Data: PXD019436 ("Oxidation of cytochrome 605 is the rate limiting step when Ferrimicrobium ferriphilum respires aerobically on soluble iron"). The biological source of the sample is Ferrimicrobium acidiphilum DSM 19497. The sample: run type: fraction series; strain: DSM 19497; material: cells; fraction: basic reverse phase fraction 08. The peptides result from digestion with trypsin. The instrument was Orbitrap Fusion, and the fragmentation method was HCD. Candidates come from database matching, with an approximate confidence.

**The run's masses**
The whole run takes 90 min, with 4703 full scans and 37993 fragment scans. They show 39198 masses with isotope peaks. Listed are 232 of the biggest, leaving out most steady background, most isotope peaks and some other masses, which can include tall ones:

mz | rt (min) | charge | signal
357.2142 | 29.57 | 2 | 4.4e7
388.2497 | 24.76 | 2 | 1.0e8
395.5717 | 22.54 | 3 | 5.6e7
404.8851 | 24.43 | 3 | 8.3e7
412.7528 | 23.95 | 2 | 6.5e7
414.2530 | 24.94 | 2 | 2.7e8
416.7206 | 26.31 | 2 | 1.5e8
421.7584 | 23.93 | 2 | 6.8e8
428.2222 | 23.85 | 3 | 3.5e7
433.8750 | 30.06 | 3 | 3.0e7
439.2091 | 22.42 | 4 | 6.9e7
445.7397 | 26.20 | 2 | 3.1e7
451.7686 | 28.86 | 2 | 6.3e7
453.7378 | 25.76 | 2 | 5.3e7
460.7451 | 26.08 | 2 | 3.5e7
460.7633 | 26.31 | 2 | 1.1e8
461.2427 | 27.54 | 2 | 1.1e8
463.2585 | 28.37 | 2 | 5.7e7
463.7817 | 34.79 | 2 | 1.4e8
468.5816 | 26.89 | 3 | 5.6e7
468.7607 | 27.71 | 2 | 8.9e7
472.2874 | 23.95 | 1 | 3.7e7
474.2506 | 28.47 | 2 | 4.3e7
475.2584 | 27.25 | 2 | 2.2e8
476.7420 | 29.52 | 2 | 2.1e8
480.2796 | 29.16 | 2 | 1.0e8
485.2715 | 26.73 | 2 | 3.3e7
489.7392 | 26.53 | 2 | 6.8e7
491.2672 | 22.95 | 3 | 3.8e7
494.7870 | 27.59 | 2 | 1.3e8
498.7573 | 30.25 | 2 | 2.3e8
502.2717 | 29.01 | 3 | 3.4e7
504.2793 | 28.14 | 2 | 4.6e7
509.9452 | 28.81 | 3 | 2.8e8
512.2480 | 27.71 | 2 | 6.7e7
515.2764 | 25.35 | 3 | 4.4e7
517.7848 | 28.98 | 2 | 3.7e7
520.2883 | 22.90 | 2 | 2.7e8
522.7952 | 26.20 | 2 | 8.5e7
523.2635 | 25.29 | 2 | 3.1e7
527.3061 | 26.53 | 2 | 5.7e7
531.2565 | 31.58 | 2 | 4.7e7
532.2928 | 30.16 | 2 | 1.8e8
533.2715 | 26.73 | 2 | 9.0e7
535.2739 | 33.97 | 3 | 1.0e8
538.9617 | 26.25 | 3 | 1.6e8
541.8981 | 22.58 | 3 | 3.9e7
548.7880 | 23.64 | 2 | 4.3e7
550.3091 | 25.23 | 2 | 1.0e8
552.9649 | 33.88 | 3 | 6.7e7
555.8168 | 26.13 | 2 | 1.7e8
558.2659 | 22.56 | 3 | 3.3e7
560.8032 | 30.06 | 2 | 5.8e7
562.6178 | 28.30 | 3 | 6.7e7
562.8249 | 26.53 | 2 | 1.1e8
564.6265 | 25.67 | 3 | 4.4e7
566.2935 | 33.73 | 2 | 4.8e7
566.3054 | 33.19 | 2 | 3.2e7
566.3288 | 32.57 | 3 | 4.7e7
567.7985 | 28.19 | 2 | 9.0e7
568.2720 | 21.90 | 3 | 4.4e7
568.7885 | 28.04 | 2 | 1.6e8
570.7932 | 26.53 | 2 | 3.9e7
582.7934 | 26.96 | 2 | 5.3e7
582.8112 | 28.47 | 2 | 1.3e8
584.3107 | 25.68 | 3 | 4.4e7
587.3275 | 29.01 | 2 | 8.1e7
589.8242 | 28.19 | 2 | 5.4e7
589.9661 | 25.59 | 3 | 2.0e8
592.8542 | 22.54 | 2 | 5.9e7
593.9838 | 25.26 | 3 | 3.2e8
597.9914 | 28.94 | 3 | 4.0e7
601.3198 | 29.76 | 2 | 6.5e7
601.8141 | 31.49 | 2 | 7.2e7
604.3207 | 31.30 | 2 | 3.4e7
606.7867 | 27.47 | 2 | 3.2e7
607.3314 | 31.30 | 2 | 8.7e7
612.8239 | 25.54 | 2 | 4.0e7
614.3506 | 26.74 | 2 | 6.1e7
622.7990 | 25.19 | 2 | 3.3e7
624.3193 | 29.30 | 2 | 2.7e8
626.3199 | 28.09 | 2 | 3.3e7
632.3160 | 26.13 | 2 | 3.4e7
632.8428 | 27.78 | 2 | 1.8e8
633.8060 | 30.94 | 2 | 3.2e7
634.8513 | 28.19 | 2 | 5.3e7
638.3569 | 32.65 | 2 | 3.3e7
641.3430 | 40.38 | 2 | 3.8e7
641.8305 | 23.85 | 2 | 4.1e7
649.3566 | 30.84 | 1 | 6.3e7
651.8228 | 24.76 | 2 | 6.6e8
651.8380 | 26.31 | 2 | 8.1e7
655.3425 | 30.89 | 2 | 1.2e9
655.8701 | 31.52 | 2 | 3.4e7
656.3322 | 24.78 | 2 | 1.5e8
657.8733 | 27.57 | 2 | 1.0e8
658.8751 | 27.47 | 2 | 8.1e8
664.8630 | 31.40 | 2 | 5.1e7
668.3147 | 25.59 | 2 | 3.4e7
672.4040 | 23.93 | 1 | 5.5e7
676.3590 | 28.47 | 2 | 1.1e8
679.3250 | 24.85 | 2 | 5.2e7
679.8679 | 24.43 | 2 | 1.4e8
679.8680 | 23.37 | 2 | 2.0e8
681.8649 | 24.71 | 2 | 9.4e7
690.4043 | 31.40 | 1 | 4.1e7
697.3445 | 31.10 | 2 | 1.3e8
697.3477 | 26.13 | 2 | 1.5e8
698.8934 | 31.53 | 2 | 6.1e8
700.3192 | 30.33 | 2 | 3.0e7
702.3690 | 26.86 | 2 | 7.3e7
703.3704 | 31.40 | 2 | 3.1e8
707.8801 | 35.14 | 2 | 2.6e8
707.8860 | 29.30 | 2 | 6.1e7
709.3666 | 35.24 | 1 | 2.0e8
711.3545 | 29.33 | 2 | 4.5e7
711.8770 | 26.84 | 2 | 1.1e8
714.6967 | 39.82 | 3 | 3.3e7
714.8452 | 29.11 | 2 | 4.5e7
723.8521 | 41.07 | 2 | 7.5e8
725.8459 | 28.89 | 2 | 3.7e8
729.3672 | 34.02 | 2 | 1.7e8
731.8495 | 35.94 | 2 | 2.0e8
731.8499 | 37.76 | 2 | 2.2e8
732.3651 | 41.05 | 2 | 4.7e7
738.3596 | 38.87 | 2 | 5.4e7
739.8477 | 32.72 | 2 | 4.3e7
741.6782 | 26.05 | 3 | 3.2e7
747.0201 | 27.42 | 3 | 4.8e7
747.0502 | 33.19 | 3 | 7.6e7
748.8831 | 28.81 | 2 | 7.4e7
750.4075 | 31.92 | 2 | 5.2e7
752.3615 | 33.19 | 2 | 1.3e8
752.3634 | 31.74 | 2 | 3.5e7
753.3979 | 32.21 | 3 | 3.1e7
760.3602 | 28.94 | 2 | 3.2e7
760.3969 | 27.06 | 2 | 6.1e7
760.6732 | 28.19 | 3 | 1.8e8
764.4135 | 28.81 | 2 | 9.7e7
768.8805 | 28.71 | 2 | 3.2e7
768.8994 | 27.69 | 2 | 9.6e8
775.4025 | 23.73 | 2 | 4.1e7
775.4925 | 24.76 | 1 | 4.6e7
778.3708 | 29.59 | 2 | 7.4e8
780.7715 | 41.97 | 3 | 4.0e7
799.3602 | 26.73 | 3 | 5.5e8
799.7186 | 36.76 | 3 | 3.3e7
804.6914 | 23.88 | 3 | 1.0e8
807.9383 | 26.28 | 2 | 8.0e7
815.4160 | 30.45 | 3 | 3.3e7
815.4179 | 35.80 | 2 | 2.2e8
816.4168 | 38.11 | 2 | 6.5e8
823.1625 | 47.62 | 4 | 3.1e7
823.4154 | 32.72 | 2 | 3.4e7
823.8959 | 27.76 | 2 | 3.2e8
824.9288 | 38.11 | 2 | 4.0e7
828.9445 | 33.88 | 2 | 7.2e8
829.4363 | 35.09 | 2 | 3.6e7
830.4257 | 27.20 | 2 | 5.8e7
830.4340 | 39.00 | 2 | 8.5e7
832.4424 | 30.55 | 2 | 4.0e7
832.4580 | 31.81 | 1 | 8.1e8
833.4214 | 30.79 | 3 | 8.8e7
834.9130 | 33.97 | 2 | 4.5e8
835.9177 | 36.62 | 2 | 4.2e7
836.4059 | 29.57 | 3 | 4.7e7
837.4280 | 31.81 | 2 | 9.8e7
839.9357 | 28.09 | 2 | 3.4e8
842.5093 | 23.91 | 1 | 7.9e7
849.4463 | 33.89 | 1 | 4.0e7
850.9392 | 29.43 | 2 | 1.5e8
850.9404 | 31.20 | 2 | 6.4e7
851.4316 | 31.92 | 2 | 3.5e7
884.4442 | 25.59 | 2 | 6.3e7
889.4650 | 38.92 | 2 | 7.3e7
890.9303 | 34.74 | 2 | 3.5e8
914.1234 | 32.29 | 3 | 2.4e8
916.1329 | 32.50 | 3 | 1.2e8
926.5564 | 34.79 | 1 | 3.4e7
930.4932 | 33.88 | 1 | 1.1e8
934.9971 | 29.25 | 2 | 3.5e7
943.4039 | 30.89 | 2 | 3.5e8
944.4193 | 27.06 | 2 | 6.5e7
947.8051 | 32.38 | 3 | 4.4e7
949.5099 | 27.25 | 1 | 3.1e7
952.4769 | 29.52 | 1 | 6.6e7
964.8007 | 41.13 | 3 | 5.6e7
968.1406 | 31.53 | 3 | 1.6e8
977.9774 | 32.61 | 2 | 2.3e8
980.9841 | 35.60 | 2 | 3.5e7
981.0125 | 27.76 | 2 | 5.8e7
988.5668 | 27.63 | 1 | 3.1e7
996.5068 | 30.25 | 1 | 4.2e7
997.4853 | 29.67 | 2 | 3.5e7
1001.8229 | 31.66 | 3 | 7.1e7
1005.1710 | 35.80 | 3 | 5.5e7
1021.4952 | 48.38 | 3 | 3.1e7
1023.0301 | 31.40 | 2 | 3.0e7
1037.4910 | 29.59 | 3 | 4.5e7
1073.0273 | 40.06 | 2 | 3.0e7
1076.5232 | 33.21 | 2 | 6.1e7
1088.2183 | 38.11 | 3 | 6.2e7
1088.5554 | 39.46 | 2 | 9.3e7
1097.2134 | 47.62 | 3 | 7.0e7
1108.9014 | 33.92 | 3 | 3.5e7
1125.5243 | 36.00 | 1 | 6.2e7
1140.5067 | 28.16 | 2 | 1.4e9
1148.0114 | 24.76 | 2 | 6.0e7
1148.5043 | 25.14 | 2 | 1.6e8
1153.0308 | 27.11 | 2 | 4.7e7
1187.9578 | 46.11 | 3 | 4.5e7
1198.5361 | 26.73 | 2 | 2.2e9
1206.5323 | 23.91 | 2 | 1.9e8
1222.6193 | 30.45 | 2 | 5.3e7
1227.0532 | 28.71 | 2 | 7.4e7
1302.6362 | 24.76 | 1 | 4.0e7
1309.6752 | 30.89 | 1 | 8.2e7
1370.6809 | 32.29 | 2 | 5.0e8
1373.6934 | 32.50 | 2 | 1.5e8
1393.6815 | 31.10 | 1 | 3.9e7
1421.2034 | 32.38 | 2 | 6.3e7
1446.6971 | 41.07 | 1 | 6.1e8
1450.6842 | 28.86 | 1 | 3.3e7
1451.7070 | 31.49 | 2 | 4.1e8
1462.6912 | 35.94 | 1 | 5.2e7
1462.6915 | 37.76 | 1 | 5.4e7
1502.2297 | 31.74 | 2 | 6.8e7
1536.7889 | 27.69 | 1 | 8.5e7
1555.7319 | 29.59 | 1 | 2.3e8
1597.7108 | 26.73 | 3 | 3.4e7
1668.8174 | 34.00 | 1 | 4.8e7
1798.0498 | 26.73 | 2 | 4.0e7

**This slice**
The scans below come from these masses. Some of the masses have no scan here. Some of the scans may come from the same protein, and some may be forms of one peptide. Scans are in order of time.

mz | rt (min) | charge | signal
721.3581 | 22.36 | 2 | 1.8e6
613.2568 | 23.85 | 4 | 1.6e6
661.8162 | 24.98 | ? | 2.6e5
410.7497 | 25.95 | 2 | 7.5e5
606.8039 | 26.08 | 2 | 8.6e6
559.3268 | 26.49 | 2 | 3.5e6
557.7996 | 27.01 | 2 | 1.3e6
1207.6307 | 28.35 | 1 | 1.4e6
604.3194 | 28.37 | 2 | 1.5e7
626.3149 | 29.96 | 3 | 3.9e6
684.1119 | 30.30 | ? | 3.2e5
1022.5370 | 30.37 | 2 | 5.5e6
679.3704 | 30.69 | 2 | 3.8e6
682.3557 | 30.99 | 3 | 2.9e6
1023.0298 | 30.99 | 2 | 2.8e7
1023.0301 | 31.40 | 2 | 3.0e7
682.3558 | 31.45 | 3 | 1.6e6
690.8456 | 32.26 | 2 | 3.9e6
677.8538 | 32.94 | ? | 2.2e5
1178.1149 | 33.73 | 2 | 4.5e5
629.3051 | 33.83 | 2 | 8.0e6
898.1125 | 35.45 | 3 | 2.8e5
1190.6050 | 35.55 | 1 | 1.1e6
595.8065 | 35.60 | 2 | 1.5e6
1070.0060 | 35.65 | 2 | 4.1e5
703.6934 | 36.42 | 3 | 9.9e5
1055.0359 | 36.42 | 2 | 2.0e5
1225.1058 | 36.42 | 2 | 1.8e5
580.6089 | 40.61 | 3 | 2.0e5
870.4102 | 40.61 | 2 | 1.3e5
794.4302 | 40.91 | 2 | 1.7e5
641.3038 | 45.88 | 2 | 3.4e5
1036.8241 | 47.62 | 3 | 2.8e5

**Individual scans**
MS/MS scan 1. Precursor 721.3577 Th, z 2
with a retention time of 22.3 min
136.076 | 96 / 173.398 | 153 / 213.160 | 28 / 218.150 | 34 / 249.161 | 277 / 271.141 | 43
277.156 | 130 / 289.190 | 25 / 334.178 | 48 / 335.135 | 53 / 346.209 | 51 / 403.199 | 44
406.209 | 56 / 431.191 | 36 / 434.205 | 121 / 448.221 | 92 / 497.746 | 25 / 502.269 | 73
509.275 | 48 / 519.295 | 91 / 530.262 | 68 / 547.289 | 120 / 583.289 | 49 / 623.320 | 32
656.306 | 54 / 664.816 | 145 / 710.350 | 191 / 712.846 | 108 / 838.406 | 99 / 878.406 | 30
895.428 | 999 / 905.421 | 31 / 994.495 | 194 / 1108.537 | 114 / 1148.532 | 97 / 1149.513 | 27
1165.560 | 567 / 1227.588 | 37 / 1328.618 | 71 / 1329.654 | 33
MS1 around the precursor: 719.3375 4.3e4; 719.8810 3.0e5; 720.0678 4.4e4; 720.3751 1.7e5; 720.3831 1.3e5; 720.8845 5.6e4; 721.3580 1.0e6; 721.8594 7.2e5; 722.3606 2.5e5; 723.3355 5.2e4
Possible sequences:
- IYGNVGQSNYGAAK - 99%
From: Putative short-chain type dehydrogenase/reductase (FEAC_14920, A0A0D8FTW6)
Annotated peaks: y9 (895.428), y12 (1165.560), a2 (249.161), y10 (994.495), y7 (710.350), y13++ (664.816), b2 (277.156), int. YGNV (434.205), b5 (547.289), y11 (1108.537), parent-NH3++ (712.846), y8 (838.406), y12-NH3 (1148.532), immonium Y (136.076), b4 (448.221), a5 (519.295), y13 (1328.618), b5-NH3 (530.262), y13-NH3++ (656.306), int. YGN (335.135), y4 (346.209), y12++ (583.289), b3 (334.178), y5 (509.275), int. GNV (271.141), b4-NH3 (431.191), y2 (218.150), y6 (623.320), y9-NH3 (878.406), y3 (289.190), y10++ (497.746)

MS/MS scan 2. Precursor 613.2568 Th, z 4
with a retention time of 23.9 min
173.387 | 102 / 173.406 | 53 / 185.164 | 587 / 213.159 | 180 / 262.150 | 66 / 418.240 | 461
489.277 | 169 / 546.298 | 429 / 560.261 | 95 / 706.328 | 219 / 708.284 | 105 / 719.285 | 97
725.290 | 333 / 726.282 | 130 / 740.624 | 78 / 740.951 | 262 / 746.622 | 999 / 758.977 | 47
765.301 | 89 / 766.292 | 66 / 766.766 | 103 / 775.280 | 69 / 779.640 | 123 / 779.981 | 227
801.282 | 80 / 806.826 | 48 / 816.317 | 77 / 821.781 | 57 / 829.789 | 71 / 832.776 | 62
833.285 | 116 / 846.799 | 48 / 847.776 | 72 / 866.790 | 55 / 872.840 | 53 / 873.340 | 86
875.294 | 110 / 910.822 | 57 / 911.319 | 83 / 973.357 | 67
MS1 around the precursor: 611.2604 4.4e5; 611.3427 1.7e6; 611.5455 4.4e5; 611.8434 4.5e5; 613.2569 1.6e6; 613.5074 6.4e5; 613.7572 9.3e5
Possible sequences: no confident match

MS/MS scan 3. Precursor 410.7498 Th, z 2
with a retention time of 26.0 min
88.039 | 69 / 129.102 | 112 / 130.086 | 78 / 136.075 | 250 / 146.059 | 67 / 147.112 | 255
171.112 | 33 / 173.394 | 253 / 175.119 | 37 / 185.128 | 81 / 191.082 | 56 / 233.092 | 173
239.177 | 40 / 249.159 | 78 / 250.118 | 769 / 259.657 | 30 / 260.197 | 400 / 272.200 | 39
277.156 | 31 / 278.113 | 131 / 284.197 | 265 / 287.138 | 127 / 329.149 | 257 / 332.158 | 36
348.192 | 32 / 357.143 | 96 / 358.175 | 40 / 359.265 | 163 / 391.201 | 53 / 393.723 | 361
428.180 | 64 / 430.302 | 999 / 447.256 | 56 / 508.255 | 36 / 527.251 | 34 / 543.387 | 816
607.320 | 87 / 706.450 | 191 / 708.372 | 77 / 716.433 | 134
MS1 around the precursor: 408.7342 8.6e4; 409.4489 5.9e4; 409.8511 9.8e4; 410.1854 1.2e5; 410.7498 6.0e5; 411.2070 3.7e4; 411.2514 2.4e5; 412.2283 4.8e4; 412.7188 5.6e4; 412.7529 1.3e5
Possible sequences:
- NYIAVIK - 99%
From: Cell division protein FtsZ (ftsZ, A0A0D8FTN2)
Annotated peaks: y4 (430.302), y5 (543.387), a2 (250.118), y2 (260.197), int. IAV (284.197), y1 (147.112), immonium Y (136.075), y6 (706.450), y3 (359.265), b2 (278.113), y1-H2O (129.102), int. IA (185.128), y1-NH3 (130.086), int. YI-CO (249.159), int. YIAV (447.256), b3 (391.201), y5++ (272.200), int. AV (171.112), int. YIA (348.192), int. YI (277.156)

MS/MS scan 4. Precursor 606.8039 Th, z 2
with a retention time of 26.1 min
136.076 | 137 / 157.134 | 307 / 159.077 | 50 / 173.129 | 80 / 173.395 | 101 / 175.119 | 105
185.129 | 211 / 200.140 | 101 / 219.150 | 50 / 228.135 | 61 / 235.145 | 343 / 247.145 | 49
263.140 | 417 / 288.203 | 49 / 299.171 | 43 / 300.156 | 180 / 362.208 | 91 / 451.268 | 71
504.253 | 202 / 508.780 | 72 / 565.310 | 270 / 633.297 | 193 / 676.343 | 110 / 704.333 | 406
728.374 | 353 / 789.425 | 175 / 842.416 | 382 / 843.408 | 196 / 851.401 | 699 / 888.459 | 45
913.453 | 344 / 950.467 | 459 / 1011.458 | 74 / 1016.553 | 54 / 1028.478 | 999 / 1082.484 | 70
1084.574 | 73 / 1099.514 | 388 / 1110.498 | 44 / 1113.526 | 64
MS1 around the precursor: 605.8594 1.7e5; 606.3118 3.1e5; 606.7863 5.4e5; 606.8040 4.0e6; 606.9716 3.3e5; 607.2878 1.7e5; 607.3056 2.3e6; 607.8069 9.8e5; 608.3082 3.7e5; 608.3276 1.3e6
Possible sequences:
- VYVFAEGSNAR - 99%
From: Putative oxidoreductasec (FEAC_04140, A0A0D8FWK3)
Annotated peaks: y8 (851.401), y9 (950.467), b2 (263.140), y7 (704.333), a2 (235.145), y5 (504.253), y6 (633.297), immonium Y (136.076), y1 (175.119), b3 (362.208), y10 (1113.526)

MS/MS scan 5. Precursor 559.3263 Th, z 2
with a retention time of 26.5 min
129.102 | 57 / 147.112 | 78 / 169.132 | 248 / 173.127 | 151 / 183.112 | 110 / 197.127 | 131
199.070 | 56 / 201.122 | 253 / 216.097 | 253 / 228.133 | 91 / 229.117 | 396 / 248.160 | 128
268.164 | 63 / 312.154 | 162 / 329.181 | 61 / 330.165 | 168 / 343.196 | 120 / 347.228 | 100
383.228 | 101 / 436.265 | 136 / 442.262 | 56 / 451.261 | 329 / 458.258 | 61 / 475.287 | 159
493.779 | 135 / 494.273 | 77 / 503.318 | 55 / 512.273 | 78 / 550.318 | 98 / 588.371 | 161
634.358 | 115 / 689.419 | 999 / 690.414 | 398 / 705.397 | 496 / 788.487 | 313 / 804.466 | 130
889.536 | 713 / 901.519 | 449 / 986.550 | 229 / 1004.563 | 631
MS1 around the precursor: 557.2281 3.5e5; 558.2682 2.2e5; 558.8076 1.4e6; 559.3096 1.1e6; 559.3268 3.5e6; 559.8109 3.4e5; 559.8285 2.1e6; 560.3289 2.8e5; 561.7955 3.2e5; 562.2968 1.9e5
Possible sequences:
- ISAASIDLISK - 70%
From: Uncharacterized protein (FEAC_14030, A0A0D8FUW4), if the peptide is right
Annotated peaks: y10 (1004.563), b2 (201.122), y10-H2O (986.550), a2 (173.127), y10-H2O++ (493.779), b4 (343.196), b2-H2O (183.112), y3 (347.228), parent-H2O++ (550.318), y1 (147.112), y10-NH3++ (494.273), y1-H2O (129.102)
Probable second peptide in the scan: INTVTIQVTK (2+, m/z 558.84): b2 (228.133), y2 (248.160), b3 (329.181), y4 (475.287), y5 (588.371), y6 (689.419), y7 (788.487), y8 (889.536)

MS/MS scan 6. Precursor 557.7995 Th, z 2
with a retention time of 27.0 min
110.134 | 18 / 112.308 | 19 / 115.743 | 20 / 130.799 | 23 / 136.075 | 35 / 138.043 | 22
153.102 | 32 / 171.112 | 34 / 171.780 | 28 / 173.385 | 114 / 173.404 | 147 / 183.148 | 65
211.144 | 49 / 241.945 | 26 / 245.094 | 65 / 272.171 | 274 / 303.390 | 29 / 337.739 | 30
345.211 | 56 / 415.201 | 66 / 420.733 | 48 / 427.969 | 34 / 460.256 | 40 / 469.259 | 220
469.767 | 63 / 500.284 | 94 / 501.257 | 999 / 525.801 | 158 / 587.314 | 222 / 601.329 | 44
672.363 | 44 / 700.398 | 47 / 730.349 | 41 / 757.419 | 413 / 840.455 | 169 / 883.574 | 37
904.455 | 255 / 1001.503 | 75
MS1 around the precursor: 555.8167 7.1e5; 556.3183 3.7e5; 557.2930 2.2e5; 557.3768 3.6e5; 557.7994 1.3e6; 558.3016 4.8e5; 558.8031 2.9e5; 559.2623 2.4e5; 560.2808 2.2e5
Possible sequences:
- LPM[+15.9949]GLSVEPR - 99%
From: Putative oxidoreductasec (FEAC_04140, A0A0D8FWK3)
Annotated peaks: y9++ (501.257), y7 (757.419), y2 (272.171), y8 (904.455), y5 (587.314), y9-CH4SO++ (469.259), y8-CH4SO (840.455), parent-CH4SO++ (525.801), y4 (500.284), y9 (1001.503), b4 (415.201), a2 (183.148), int. PM[+15.9949] (245.094), b2 (211.144), y6 (700.398), int. GL (171.112)

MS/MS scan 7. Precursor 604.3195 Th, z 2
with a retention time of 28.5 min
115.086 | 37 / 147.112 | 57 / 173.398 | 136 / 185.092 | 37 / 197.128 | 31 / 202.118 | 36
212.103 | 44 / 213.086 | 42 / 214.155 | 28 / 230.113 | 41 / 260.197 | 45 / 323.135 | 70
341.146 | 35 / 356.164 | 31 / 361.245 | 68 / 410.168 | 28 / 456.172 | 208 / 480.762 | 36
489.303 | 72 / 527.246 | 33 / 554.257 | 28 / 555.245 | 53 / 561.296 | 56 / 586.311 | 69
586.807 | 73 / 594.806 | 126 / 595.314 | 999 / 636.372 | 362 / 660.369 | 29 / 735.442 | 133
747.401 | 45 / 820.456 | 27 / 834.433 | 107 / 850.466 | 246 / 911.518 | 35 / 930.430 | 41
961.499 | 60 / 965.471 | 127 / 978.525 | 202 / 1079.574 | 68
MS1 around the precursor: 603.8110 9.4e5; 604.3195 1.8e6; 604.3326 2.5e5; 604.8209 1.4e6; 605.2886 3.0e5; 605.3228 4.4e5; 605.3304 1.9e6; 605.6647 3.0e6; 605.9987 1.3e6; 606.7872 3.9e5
Possible sequences:
- QTQDVFQTLK - 99%
From: Isocitrate dehydrogenase [NADP] (icd1, A0A0D8FWG7)
Annotated peaks: parent-H2O++ (595.314), y5 (636.372), y7 (850.466), b4-NH3 (456.172), y8 (978.525), y6 (735.442), y4 (489.303), y9 (1079.574), y3 (361.245), y8-NH3 (961.499), y1 (147.112), b5-NH3 (555.245), y2 (260.197), b2-H2O (212.103), b2-NH3 (213.086), b8-H2O (930.430), b2 (230.113), y8-H2O++ (480.762), a2 (202.118), b3-NH3 (341.146), b5-H2O (554.257)
Probable second peptide in the scan: QLMSSVDASLR (2+, m/z 603.81): y5 (561.296), y6 (660.369), y7 (747.401), y8 (834.433), y9 (965.471)

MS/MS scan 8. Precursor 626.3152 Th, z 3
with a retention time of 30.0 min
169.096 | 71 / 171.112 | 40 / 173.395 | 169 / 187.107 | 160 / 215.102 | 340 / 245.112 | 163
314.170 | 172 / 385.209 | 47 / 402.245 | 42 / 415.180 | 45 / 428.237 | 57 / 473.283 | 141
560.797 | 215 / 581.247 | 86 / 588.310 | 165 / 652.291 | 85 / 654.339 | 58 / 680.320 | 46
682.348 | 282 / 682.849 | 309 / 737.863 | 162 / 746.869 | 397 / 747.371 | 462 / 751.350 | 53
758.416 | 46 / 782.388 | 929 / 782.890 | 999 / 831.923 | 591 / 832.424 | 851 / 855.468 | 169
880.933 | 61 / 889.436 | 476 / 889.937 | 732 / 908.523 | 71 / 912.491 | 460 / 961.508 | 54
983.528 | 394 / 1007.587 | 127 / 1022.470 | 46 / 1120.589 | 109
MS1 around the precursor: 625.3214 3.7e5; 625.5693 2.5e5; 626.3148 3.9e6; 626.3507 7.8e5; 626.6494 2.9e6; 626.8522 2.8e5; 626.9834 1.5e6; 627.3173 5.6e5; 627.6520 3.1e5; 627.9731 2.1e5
Possible sequences:
- VDVAEGWHAGPGIDAAGVR - 99%
From: Putative short-chain type dehydrogenase/reductase (FEAC_14920, A0A0D8FTW6)
Annotated peaks: y16++ isotope (782.890), y16++ (782.388), y17++ isotope (832.424), y18++ isotope (889.937), y17++ (831.923), y18++ (889.436), y15++ isotope (747.371), y10 (912.491), y15++ (746.869), y11 (983.528), b2 (215.102), y14++ isotope (682.849), y14++ (682.348), y12++ (560.797), b3 (314.170), y9 (855.468), y6 (588.310), y15-H2O++ (737.863), a2 (187.107), y5 (473.283), y12 (1120.589), y9++ (428.237), b4 (385.209), b10 (1022.470), y8 (758.416), int. DVAE (415.180), y4 (402.245), int. VA (171.112)

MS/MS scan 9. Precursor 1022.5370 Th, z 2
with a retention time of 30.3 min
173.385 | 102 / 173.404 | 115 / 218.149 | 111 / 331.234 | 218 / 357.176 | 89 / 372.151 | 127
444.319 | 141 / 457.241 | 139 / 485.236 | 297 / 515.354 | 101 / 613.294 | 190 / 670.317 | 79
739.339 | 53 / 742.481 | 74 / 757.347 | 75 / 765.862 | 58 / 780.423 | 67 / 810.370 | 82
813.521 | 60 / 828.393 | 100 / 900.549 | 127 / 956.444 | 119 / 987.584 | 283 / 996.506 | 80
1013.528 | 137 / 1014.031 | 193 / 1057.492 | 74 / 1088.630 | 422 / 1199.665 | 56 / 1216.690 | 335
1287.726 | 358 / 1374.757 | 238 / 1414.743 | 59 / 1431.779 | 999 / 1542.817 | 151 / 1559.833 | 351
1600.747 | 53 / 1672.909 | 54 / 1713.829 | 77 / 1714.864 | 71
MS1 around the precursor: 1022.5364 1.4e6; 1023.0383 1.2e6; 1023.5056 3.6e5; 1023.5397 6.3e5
Possible sequences:
- GAQDLQGSAQTSSANLAIIAK - 99%
From: NMT1/THI5 like protein (FEAC_16880, A0A0D8FTJ8)
Annotated peaks: y15 (1431.779), y11 (1088.630), y13 (1287.726), y16 (1559.833), y12 (1216.690), b5 (485.236), y10 (987.584), y14 (1374.757), y3 (331.234), parent-NH3++ (1014.031), b6 (613.294), y16-NH3 (1542.817), y4 (444.319), a5 (457.241), parent-H2O++ (1013.528), y9 (900.549), b4 (372.151), b10 (956.444), y2 (218.149), y5 (515.354), int. QDL (357.176), b9-H2O (810.370), b7 (670.317), b18 (1713.829), b8 (757.347), y7 (742.481), b11 (1057.492), y16++ (780.423), y8 (813.521), y15-NH3 (1414.743), y12-NH3 (1199.665), y17 (1672.909), b17 (1600.747), b8-H2O (739.339)

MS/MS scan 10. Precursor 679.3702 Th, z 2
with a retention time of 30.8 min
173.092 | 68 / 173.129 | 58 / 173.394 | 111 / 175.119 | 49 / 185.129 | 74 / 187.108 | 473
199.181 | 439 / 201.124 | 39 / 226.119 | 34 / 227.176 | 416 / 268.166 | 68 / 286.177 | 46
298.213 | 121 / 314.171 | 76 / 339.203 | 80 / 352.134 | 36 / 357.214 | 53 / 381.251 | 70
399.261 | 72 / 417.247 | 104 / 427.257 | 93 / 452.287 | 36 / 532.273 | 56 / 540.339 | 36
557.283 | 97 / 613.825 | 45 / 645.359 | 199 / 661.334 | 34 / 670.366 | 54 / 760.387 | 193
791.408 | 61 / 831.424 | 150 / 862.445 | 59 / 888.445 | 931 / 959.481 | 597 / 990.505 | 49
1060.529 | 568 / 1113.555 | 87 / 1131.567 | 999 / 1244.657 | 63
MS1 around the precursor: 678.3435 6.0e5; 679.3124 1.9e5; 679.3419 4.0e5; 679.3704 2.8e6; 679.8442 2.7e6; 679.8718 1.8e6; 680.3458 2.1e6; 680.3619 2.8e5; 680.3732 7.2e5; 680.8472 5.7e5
Possible sequences:
- ILATAGADLDIER - 99%
From: Isocitrate dehydrogenase [NADP] (icd1, A0A0D8FWG7)
Annotated peaks: y11 (1131.567), y8 (888.445), y9 (959.481), y10 (1060.529), a2 (199.181), b2 (227.176), y5 (645.359), y6 (760.387), y7 (831.424), b3 (298.213), y3 (417.247), y11-H2O++ (557.283), y11-H2O (1113.555), int. LA (185.129), b4 (399.261), b4-H2O (381.251), int. AT (173.092), int. LAT-H2O (268.166), y12 (1244.657), y4 (532.273), parent-H2O++ (670.366), int. LATA (357.214), y1 (175.119), int. LAT (286.177), y12-H2O++ (613.825), b5-H2O (452.287)

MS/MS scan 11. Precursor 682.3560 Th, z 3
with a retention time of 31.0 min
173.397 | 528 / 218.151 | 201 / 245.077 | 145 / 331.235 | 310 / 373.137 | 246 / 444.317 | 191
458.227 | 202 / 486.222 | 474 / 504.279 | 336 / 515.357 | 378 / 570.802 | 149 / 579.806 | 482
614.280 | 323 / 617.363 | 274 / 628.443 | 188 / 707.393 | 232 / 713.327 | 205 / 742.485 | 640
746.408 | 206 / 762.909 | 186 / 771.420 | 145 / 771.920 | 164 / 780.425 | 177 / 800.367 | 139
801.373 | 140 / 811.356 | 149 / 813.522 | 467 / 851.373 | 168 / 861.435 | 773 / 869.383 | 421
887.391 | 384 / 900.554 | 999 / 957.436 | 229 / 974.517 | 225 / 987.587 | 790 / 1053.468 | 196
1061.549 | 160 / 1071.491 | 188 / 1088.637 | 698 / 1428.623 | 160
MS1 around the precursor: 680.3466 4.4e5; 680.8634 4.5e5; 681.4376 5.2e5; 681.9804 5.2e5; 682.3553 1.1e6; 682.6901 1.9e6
Against scan 9, this peptide measures about 0.99 Da heavier. Shared peaks include that scan's y4, y5, y7, y8, y9, y10, y11 and y16++. Shifted by that mass: that scan's b4 to 373.137, b5 to 486.222, b6 to 614.280, b10 to 957.436.
Possible sequences:
- GAQ[+0.9840]DLQGSAQTSSANLAIIAK - 95%
From: NMT1/THI5 like protein (FEAC_16880, A0A0D8FTJ8)
Annotated peaks: y9 (900.554), y10 (987.587), y11 (1088.637), y7 (742.485), b5 (486.222), y8 (813.522), y5 (515.357), b6 (614.280), y3 (331.235), b4 (373.137), y15-H2O++ (707.393), b10 (957.436), a5 (458.227), y2 (218.151), y4 (444.317), y6 (628.443), y16++ (780.425), y16-NH3++ (771.920), b9-H2O (811.356), y16-H2O++ (771.420), int. Q[+0.9840]D (245.077)

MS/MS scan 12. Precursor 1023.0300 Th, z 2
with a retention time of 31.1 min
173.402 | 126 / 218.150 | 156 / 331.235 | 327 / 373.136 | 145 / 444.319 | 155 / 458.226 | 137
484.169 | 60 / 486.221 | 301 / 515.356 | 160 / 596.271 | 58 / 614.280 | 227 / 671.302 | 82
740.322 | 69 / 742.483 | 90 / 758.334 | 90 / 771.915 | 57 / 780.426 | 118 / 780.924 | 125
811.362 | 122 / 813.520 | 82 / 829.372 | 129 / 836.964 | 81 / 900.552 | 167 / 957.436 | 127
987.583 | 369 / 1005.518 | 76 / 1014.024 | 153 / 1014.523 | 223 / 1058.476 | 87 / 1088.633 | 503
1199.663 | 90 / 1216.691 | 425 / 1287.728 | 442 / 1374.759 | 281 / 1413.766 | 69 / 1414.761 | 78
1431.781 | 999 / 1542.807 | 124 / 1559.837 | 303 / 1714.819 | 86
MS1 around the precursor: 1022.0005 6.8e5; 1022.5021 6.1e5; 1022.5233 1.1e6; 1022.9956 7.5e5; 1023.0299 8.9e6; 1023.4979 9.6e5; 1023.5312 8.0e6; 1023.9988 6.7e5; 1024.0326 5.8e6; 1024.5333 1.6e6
Same neutral mass as scan 11, in a different charge state and at about the same time. The peaks in common include that scan's y4, y5, y7, y8, y9, y10, y11 and y16++.
Possible sequences:
- GAQ[+0.9840]DLQGSAQTSSANLAIIAK - 95%
From: NMT1/THI5 like protein (FEAC_16880, A0A0D8FTJ8)
Annotated peaks: y15 (1431.781), y11 (1088.633), y13 (1287.728), y12 (1216.691), y10 (987.583), y3 (331.235), y16 (1559.837), b5 (486.221), y14 (1374.759), b6 (614.280), parent-NH3++ (1014.523), y9 (900.552), y5 (515.356), y2 (218.150), y4 (444.319), parent-H2O++ (1014.024), b4 (373.136), a5 (458.226), b9 (829.372), b10 (957.436), y16++ isotope (780.924), y16-NH3 (1542.807), b9-H2O (811.362), y16++ (780.426), y7 (742.483), b8 (758.334), y12-NH3 (1199.663), b11 (1058.476), b18 (1714.819), y8 (813.520), b7 (671.302), y17++ (836.964), y15-NH3 (1414.761), b8-H2O (740.322), y15-H2O (1413.766), b6-H2O (596.271), y16-NH3++ (771.915)

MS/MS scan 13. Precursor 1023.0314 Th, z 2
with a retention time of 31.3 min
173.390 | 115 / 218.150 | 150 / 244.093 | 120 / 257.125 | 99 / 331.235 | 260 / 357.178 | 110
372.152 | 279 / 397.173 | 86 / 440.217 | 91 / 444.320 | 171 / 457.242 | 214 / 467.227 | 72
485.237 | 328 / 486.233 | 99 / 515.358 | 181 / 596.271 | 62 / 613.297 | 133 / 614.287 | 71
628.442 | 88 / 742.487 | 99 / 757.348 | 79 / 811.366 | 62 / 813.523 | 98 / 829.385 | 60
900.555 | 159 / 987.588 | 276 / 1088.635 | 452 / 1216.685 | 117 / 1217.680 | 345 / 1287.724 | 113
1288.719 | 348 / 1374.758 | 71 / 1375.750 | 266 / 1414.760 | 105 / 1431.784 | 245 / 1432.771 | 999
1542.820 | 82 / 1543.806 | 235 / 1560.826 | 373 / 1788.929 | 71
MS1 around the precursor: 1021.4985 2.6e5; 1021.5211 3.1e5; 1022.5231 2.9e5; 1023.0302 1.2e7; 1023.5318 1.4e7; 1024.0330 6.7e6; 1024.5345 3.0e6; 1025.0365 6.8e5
The same neutral mass as scan 11, in a different charge state and at about the same time. A modification may sit on another residue here, which would move the fragments between the two sites. The peaks in common include scan 11's y4, y5, y6, y7, y8, y9, y10 and y11.
Possible sequences:
- GAQDLQGSAQ[+0.9840]TSSANLAIIAK - 95%
From: NMT1/THI5 like protein (FEAC_16880, A0A0D8FTJ8)
Annotated peaks: y15 (1432.771), y11 (1088.635), y16 (1560.826), y13 (1288.719), y12 (1217.680), b5 (485.237), b4 (372.152), y10 (987.588), y14 (1375.750), y3 (331.235), y16-NH3 (1543.806), a5 (457.242), y5 (515.358), y4 (444.320), y9 (900.555), y2 (218.150), b6 (613.297), int. QD (244.093), int. QDL (357.178), y15-H2O (1414.760), b3 (257.125), y7 (742.487), y8 (813.523), y6 (628.442), y16-H2O (1542.820), b8 (757.348), b5-H2O (467.227), y18 (1788.929), b9-NH3 (811.366), b6-NH3 (596.271)

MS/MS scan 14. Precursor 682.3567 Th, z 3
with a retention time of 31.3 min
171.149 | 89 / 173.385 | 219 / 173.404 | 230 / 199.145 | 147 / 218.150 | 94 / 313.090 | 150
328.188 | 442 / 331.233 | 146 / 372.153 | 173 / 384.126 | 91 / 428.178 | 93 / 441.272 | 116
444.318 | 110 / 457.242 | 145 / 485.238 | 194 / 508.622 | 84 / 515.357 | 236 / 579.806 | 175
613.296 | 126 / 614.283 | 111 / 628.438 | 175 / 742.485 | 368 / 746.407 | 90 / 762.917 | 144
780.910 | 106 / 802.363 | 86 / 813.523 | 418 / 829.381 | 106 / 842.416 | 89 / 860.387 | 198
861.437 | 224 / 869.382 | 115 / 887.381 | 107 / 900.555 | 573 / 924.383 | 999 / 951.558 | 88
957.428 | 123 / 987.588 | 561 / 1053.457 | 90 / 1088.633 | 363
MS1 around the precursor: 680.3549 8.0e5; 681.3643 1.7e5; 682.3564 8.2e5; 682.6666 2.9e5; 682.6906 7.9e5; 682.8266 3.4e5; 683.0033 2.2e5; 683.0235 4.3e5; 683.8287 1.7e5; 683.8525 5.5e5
Same neutral mass as scan 13, in a different charge state and at about the same time. A modification may sit on another residue here, which would move the fragments between the two sites. Recurring here: scan 13's y4, y5, y6, y7, y8, y9, y10 and y11.
Possible sequences:
- GAQDLQ[+0.9840]GSAQTSSANLAIIAK - 60%
- GAQDLQGSAQ[+0.9840]TSSANLAIIAK - 30%
Localization is not certain.
From: NMT1/THI5 like protein (FEAC_16880, A0A0D8FTJ8)
Annotated peaks for the leading candidate: y9 (900.555), y10 (987.588), y8 (813.523), y7 (742.485), y11 (1088.633), y5 (515.357), b5 (485.238), y6 (628.438), b4 (372.153), y3 (331.233), a5 (457.242), b10 (957.428), b6 (614.283), y4 (444.318), b9 (829.381), y16++ (780.910), y2 (218.150)

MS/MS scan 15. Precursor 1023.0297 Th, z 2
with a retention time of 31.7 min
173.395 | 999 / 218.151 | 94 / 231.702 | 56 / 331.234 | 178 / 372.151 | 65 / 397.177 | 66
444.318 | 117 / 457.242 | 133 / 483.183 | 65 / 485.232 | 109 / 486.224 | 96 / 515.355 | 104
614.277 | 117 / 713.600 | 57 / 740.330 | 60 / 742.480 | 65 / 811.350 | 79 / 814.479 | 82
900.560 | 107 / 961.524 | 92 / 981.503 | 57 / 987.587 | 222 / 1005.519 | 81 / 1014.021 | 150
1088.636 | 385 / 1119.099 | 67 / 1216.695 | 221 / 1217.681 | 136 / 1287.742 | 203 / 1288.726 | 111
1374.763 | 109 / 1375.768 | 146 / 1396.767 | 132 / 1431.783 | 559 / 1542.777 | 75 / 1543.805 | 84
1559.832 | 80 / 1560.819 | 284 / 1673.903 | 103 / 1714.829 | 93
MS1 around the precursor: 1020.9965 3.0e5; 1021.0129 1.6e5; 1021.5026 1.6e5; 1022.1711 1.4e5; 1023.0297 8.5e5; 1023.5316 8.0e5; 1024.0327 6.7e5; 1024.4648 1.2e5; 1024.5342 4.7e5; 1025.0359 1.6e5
The same precursor as scan 12. A modification may sit on another residue here, which would move the fragments between the two sites. The peaks in common include scan 12's y7, y9, y10, y11, y12, y13, y14 and y15.
Possible sequences:
- GAQDLQ[+0.9840]GSAQTSSANLAIIAK - 98%
From: NMT1/THI5 like protein (FEAC_16880, A0A0D8FTJ8)
Annotated peaks: y15 (1431.783), y11 (1088.636), y16 (1560.819), y10 (987.587), y12 (1216.695), y13 (1287.742), y3 (331.234), parent-H2O++ (1014.021), y14 isotope (1375.768), a5 (457.242), y4 (444.318), b6 (614.277), b5 (485.232), y14 (1374.763), y9 (900.560), y5 (515.355), y17 (1673.903), y2 (218.151), b18 (1714.829), y16-NH3 (1543.805), b9-H2O (811.350), y7 (742.480), b4 (372.151), b8-H2O (740.330)

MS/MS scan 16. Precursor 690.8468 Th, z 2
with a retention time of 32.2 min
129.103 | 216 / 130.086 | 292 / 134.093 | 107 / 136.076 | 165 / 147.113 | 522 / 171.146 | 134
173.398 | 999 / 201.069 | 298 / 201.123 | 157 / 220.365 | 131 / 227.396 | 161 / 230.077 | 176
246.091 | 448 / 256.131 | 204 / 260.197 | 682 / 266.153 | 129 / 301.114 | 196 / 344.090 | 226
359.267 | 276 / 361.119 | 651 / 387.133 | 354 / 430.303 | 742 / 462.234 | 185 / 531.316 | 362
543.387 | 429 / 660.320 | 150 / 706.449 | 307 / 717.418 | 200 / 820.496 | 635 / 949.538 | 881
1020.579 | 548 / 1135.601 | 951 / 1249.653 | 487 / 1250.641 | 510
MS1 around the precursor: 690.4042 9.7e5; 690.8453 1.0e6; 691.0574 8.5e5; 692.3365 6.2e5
Compared with scan 3, the neutral mass is about 560.19 Da heavier. Recurring here: scan 3's y1, y2, y3, y4, y5 and y6.
Possible sequences:
- MNDAQ[+0.9840]NYIAVIK - 98%
From: Cell division protein FtsZ (ftsZ, A0A0D8FTN2)
Annotated peaks: y10 (1135.601), y8 (949.538), y4 (430.303), y2 (260.197), b3 (361.119), y7 (820.496), y9 (1020.579), y1 (147.113), y11 (1249.653), b2 (246.091), y5 (543.387), y6 (706.449), y1-NH3 (130.086), y3 (359.267), b3-NH3 (344.090), y1-H2O (129.103), int. NDA (301.114), int. NYIA (462.234), int. ND (230.077), immonium Y (136.076)

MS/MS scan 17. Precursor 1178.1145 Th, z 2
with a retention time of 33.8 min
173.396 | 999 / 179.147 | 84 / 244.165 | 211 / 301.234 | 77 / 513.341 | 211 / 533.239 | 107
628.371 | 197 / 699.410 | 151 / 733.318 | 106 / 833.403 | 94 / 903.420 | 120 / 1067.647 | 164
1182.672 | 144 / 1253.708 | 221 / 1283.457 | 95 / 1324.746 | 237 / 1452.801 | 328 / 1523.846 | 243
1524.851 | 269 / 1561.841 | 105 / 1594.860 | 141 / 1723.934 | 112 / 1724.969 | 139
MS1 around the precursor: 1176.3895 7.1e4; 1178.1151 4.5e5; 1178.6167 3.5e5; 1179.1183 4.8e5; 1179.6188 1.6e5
Possible sequences:
- VVGSM[+15.9949]AAEAAGAAAN[+0.9840]GLVVAN[+0.9840]GVIPK - 90%
From: NMT1/THI5 like protein (FEAC_16880, A0A0D8FTJ8)
Annotated peaks: y16 (1452.801), y17 isotope (1524.851), y17 (1523.846), y14 (1324.746), y13 (1253.708), y5 (513.341), y2 (244.165), y6 (628.371), y11 (1067.647), y7 (699.410), y12 (1182.672), y18 (1594.860), b10 (903.420), y19 (1723.934)

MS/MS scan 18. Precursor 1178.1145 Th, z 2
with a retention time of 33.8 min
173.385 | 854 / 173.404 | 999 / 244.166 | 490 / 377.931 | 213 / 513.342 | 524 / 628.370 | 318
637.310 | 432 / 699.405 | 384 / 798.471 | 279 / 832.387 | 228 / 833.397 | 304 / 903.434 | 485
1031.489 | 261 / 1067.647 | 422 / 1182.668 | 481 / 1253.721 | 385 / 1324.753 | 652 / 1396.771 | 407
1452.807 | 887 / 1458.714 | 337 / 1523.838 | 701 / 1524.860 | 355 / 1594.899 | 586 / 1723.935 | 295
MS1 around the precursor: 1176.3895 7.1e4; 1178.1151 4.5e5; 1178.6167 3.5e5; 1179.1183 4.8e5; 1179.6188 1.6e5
The same precursor as scan 17 and at about the same time. Shared peaks include scan 17's y7, y11, y12, y13, y14, y16, y17 and y19.
Possible sequences:
- VVGSM[+15.9949]AAEAAGAAAN[+0.9840]GLVVAN[+0.9840]GVIPK - 99%
From: NMT1/THI5 like protein (FEAC_16880, A0A0D8FTJ8)
Annotated peaks: y16 (1452.807), y17 (1523.838), y14 (1324.753), y18 (1594.899), y5 (513.342), y2 (244.166), b10 (903.434), y12 (1182.668), y11 (1067.647), y13 (1253.721), y7 (699.405), b17 (1458.714), y6 (628.370), y19 (1723.935), y8 (798.471), b12 (1031.489), b9 (832.387)

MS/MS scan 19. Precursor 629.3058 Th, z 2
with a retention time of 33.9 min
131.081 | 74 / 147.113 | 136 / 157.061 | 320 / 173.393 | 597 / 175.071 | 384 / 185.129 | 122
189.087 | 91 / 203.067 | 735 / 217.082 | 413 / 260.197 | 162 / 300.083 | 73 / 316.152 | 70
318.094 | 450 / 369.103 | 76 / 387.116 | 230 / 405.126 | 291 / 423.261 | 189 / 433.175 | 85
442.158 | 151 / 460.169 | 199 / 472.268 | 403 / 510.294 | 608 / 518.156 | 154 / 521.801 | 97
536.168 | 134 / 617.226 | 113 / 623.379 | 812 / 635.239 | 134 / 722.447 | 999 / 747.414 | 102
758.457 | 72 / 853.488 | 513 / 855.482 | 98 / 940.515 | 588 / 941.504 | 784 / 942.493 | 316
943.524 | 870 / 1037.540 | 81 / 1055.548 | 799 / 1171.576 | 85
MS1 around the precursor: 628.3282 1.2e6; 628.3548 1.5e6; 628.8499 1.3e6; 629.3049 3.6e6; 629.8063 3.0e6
Possible sequences:
- SDDSMVISYLK - 99%
From: Tyrosine--tRNA ligase (tyrS1, A0A0D8FRA5)
Annotated peaks: y6 (722.447), y5 (623.379), y9 (1055.548), b2 (203.067), y4 (510.294), y8 (940.515), y7 (853.488), b3 (318.094), a2 (175.071), b4 (405.126), b4-H2O (387.116), y3 (423.261), y2 (260.197), b5-H2O (518.156), y1 (147.113), b5 (536.168), b6 (635.239), b6-H2O (617.226), int. DSMV (433.175), y9-H2O (1037.540), b3-H2O (300.083)

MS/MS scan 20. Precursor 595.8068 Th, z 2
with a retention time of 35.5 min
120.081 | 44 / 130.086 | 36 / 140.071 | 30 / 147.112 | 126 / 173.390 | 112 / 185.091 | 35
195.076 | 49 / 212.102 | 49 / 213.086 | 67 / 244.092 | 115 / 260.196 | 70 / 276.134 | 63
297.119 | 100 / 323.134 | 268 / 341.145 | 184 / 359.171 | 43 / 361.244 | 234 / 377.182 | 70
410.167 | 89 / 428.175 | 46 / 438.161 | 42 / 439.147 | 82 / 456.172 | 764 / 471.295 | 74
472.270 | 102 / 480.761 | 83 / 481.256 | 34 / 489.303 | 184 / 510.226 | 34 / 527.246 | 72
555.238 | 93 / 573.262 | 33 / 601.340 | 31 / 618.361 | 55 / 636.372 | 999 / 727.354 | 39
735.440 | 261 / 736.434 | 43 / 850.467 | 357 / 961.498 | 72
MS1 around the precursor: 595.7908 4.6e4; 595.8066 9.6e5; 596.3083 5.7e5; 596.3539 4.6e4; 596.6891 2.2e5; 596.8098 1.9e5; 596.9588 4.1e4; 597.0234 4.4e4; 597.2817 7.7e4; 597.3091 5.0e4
Compared with scan 7, the neutral mass is about 17.03 Da lighter. Shared peaks include that scan's y1, y2, y3, y4, y5, y6 and y7. Shifted by that mass: scan 7's b2 to 213.086.
Possible sequences:
- [-17.0265]-QTQDVFQTLK - 99%
From: Isocitrate dehydrogenase [NADP] (icd1, A0A0D8FWG7)
Annotated peaks: y5 (636.372), b4 (456.172), y7 (850.467), b3-H2O (323.134), y6 (735.440), y3 (361.244), b3 (341.145), y4 (489.303), y1 (147.112), int. QD (244.092), b5 (555.238), y8-H2O++ (480.761), b4-NH3 (439.147), y4-H2O (471.295), a5 (527.246), y8-NH3 (961.498), y2 (260.196), int. FQT (377.182), b2 (213.086), int. FQ (276.134), y5-H2O (618.361), b2-H2O (195.076), a4 (428.175), immonium F (120.081), int. FQT-H2O (359.171), b4-H2O (438.161), y1-NH3 (130.086), a2 (185.091), y8-NH3++ (481.256)

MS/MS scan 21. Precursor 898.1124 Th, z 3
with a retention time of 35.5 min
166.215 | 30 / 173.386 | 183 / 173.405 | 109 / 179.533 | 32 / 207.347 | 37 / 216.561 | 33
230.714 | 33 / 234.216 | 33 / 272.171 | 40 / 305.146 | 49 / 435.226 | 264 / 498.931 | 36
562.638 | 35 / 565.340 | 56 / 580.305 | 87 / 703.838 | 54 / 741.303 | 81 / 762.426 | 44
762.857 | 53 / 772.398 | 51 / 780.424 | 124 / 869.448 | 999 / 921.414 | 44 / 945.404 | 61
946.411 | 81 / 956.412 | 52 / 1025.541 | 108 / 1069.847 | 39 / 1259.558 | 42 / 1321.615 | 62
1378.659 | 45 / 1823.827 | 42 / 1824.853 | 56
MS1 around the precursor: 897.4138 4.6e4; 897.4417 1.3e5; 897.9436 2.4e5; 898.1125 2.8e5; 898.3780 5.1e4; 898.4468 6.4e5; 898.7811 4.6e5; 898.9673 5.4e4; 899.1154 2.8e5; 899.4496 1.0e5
Possible sequences:
- VTPPAVSQPANDDLDFGVPGVQSEPR - 60%
From: Cell division protein FtsZ (ftsZ, A0A0D8FTN2), if the peptide is right
Annotated peaks: y8 (869.448), y8++ (435.226), b8 (780.424), y10 (1025.541), b6 (565.340), y7 (772.398), b8-H2O (762.426), y2 (272.171)

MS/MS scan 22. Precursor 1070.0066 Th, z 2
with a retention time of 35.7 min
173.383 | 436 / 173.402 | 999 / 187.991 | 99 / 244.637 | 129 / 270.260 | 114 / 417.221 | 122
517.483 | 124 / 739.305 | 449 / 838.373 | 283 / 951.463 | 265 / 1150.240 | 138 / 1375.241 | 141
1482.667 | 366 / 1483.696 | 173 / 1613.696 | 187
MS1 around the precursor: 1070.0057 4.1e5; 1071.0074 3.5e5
Possible sequences:
- GLINQMSSDELLVQM[+15.9949]DSSR - 90%
From: Tyrosine--tRNA ligase (tyrS1, A0A0D8FRA5)
Annotated peaks: y6 (739.305), y13 (1482.667), y7 (838.373), y8 (951.463), y14 (1613.696)

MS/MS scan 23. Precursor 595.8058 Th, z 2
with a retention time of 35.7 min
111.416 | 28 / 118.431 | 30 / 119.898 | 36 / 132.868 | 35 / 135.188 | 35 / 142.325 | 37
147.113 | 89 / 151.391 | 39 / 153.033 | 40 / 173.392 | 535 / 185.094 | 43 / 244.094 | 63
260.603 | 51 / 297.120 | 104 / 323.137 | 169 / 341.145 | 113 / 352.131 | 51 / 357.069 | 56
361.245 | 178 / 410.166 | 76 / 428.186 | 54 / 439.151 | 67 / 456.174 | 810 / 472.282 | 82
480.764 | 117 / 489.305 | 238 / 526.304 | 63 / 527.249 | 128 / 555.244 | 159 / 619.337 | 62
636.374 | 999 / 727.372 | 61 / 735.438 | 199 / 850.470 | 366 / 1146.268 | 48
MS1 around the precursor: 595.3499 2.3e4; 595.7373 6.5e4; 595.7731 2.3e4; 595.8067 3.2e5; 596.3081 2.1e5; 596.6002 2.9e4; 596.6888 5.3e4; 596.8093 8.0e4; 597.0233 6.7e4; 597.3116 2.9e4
Same precursor as scan 20 and at about the same time. Shared peaks include scan 20's b4, b5, y1, y3, y4, y5, y6 and y7.
Possible sequences:
- [-17.0265]-QTQDVFQTLK - 99%
From: Isocitrate dehydrogenase [NADP] (icd1, A0A0D8FWG7)
Annotated peaks: y5 (636.374), b4 (456.174), y7 (850.470), y4 (489.305), y6 (735.438), y3 (361.245), b3-H2O (323.137), b5 (555.244), a5 (527.249), y8-H2O++ (480.764), b3 (341.145), y1 (147.113), y4-NH3 (472.282), b4-NH3 (439.151), int. QD (244.094), a2 (185.094)

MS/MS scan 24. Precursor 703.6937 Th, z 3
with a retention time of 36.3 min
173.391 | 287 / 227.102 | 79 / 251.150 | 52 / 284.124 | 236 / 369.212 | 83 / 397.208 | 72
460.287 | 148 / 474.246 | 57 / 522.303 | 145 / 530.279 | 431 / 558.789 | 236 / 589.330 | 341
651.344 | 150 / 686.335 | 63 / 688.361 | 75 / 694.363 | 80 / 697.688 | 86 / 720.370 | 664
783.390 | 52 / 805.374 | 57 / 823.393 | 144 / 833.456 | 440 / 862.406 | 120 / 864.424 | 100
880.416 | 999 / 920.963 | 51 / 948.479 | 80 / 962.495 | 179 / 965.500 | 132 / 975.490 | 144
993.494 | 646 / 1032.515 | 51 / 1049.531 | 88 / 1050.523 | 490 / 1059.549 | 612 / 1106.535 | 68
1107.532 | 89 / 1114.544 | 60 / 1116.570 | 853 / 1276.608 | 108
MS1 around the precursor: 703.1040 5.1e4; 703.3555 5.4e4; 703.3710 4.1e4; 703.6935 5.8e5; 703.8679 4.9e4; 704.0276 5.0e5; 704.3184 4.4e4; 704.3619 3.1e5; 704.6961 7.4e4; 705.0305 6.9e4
Possible sequences:
- HITVAEGDGIGPEIMEATLR - 99%
From: Isocitrate dehydrogenase [NADP] (icd1, A0A0D8FWG7)
Annotated peaks: b9 (880.416), y10 (1116.570), y6 (720.370), b10 (993.494), y9 (1059.549), b11 (1050.523), y7 (833.456), y9++ (530.279), y5 (589.330), y10++ (558.789), int. GPE (284.124), y8 (962.495), b6 (651.344), y4 (460.287), b5 (522.303), b8 (823.393), b10-H2O (975.490), a10 (965.500), b9-H2O (862.406), b13 (1276.608), parent-H2O+++ (697.688), int. PE (227.102), int. IGPE (397.208), b2 (251.150), y18-H2O++ (920.963), b11-H2O (1032.515)

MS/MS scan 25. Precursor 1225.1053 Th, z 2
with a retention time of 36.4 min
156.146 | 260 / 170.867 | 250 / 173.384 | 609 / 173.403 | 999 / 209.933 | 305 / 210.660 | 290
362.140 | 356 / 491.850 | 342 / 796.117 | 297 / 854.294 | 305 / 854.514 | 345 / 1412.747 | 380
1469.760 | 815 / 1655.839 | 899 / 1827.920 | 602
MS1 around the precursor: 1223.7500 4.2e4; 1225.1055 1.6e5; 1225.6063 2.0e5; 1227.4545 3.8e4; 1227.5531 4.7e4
Possible sequences:
- DM[+15.9949]VFITAGEGGGTGTGGAPVVAEIAR - 60%
From: Cell division protein FtsZ (ftsZ, A0A0D8FTN2), if the peptide is right
Annotated peaks: y19 (1655.839), y17 (1469.760), y21 (1827.920), y16 (1412.747), b3 (362.140), y8 (854.514)

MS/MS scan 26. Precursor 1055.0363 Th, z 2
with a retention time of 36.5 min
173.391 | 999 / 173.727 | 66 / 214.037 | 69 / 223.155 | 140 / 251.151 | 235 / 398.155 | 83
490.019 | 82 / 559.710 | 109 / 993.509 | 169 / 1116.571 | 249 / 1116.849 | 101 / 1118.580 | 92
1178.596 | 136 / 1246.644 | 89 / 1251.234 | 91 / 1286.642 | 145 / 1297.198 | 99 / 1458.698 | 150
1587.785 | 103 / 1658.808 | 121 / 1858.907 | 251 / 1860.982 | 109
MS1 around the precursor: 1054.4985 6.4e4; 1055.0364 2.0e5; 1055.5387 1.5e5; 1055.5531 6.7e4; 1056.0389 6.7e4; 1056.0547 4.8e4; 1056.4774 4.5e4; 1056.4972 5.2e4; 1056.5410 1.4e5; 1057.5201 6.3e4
Same neutral mass as scan 24, in a different charge state and at about the same time. Recurring here: that scan's b2, b10 and y10.
Possible sequences:
- HITVAEGDGIGPEIMEATLR - 90%
From: Isocitrate dehydrogenase [NADP] (icd1, A0A0D8FWG7)
Annotated peaks: y18 (1858.907), y10 (1116.571), b2 (251.151), b10 (993.509), y14 (1458.698), a2 (223.155), y16 (1658.808), y15 (1587.785)

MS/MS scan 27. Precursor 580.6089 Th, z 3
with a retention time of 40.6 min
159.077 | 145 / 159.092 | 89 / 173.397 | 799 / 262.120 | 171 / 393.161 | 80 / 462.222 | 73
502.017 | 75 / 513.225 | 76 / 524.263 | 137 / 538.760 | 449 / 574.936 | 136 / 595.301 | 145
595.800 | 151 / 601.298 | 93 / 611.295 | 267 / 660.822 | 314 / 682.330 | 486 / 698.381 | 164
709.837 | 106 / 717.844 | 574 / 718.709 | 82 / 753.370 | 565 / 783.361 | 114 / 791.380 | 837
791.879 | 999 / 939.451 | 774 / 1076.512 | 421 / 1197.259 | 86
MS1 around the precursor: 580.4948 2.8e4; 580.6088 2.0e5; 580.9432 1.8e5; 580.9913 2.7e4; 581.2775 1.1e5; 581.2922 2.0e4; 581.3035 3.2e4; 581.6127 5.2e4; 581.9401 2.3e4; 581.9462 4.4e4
Possible sequences:
- GTFNMIHWAASYWR - 99%
From: Putative short-chain type dehydrogenase/reductase (FEAC_14920, A0A0D8FTW6)
Annotated peaks: y12++ isotope (791.879), y12++ (791.380), y7 (939.451), y11++ (717.844), y6 (753.370), y5 (682.330), y8++ (538.760), y8 (1076.512), y10++ (660.822), y4 (611.295), int. FN (262.120), y9++ isotope (595.800), b2 (159.077), y9++ (595.301), y3 (524.263), parent-NH3+++ (574.936), b13++ (783.361), immonium W (159.092), int. FNM (393.161)

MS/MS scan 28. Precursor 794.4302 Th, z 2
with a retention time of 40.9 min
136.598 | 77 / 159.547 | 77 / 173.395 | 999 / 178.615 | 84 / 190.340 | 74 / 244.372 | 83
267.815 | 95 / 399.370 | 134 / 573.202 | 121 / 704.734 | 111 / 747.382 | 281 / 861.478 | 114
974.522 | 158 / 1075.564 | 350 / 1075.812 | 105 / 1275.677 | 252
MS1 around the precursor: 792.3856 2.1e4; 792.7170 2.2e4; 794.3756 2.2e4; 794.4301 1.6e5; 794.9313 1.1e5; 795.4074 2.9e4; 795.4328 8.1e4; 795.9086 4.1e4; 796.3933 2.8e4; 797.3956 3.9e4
Possible sequences:
- AGIASLTNIAAMELGR - 90%
From: Putative short-chain type dehydrogenase/reductase (FEAC_14920, A0A0D8FTW6)
Annotated peaks: y10 (1075.564), y7 (747.382), y12 (1275.677), y9 (974.522)

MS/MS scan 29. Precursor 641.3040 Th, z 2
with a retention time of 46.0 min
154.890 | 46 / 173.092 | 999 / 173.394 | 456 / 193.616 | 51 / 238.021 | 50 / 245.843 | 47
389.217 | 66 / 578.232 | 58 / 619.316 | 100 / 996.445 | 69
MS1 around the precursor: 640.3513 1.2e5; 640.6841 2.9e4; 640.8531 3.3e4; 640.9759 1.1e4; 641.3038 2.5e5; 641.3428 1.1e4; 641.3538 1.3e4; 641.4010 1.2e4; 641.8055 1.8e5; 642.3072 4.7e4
Possible sequences:
- TEGLFAFDDIPG - 85%
From: Isocitrate dehydrogenase [NADP] (icd1, A0A0D8FWG7)
Annotated peaks: y2 (173.092), b6 (619.316), b9 (996.445), int. GLFA (389.217)

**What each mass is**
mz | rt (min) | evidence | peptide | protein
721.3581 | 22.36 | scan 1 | IYGNVGQSNYGAAK | Putative short-chain type dehydrogenase/reductase (A0A0D8FTW6)
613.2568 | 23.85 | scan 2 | unknown | -
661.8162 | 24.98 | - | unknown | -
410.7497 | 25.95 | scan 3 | NYIAVIK | ftsZ
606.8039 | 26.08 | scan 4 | VYVFAEGSNAR | Putative oxidoreductasec (A0A0D8FWK3)
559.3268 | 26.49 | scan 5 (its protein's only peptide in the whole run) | ISAASIDLISK (uncertain) | Uncharacterized protein (A0A0D8FUW4), if the peptide is right (rests on one peptide)
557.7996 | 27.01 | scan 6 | LPM[+15.9949]GLSVEPR | Putative oxidoreductasec (A0A0D8FWK3)
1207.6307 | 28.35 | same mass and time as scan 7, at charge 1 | QTQDVFQTLK | icd1
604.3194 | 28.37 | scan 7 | QTQDVFQTLK | icd1
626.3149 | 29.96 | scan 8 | VDVAEGWHAGPGIDAAGVR | Putative short-chain type dehydrogenase/reductase (A0A0D8FTW6)
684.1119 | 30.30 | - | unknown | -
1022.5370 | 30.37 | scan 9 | GAQDLQGSAQTSSANLAIIAK | NMT1/THI5 like protein (A0A0D8FTJ8)
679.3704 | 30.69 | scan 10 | ILATAGADLDIER | icd1
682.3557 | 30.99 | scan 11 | GAQ[+0.9840]DLQGSAQTSSANLAIIAK | NMT1/THI5 like protein (A0A0D8FTJ8)
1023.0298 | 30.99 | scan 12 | GAQ[+0.9840]DLQGSAQTSSANLAIIAK | NMT1/THI5 like protein (A0A0D8FTJ8)
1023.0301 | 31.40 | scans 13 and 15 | GAQDLQ[+0.9840]GSAQTSSANLAIIAK | NMT1/THI5 like protein (A0A0D8FTJ8)
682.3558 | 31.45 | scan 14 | GAQDLQ[+0.9840]GSAQTSSANLAIIAK (site uncertain) | NMT1/THI5 like protein (A0A0D8FTJ8)
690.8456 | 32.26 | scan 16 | MNDAQ[+0.9840]NYIAVIK | ftsZ
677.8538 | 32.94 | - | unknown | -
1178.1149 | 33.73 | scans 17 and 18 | VVGSM[+15.9949]AAEAAGAAAN[+0.9840]GLVVAN[+0.9840]GVIPK | NMT1/THI5 like protein (A0A0D8FTJ8)
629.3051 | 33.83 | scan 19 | SDDSMVISYLK | tyrS1
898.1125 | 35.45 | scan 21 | VTPPAVSQPANDDLDFGVPGVQSEPR (uncertain) | ftsZ, if the peptide is right
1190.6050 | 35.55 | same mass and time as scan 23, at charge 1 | [-17.0265]-QTQDVFQTLK | icd1
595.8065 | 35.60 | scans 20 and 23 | [-17.0265]-QTQDVFQTLK | icd1
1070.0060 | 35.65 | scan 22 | GLINQMSSDELLVQM[+15.9949]DSSR | tyrS1
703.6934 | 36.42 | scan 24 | HITVAEGDGIGPEIMEATLR | icd1
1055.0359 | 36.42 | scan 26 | HITVAEGDGIGPEIMEATLR | icd1
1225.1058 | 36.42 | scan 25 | DM[+15.9949]VFITAGEGGGTGTGGAPVVAEIAR (uncertain) | ftsZ, if the peptide is right
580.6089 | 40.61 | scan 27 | GTFNMIHWAASYWR | Putative short-chain type dehydrogenase/reductase (A0A0D8FTW6)
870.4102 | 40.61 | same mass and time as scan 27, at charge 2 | GTFNMIHWAASYWR | Putative short-chain type dehydrogenase/reductase (A0A0D8FTW6)
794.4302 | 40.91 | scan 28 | AGIASLTNIAAMELGR | Putative short-chain type dehydrogenase/reductase (A0A0D8FTW6)
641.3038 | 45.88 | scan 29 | TEGLFAFDDIPG | icd1
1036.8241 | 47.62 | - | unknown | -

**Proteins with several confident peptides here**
- Scans 1, 8, 27 and 28: 4 peptides of Putative short-chain type dehydrogenase/reductase (FEAC_14920, A0A0D8FTW6). These scans cover residues 127-140, 162-191 and 257-275 of its 304 residues.
- Scans 3 and 16: 2 peptides of Cell division protein FtsZ (ftsZ, A0A0D8FTN2). These scans cover residues 1-12 of its 370 residues. Scans 21 and 25 may belong here too.
- Scans 4 and 6: 2 peptides of Putative oxidoreductasec (FEAC_04140, A0A0D8FWK3). These scans cover residues 162-172 and 282-291 of its 420 residues.
- Scans 7, 10, 20, 23, 24, 26 and 29: 4 peptides of Isocitrate dehydrogenase [NADP] (icd1, A0A0D8FWG7). These scans cover residues 8-40, 137-146 and 465-476 of its 483 residues.
- Scans 9, 11, 12, 13, 14, 15, 17 and 18: 2 peptides of NMT1/THI5 like protein (FEAC_16880, A0A0D8FTJ8). These scans cover residues 115-140 and 257-277 of its 341 residues.
- Scans 19 and 22: 2 peptides of Tyrosine--tRNA ligase (tyrS1, A0A0D8FRA5). These scans cover residues 11-29 and 256-266 of its 426 residues.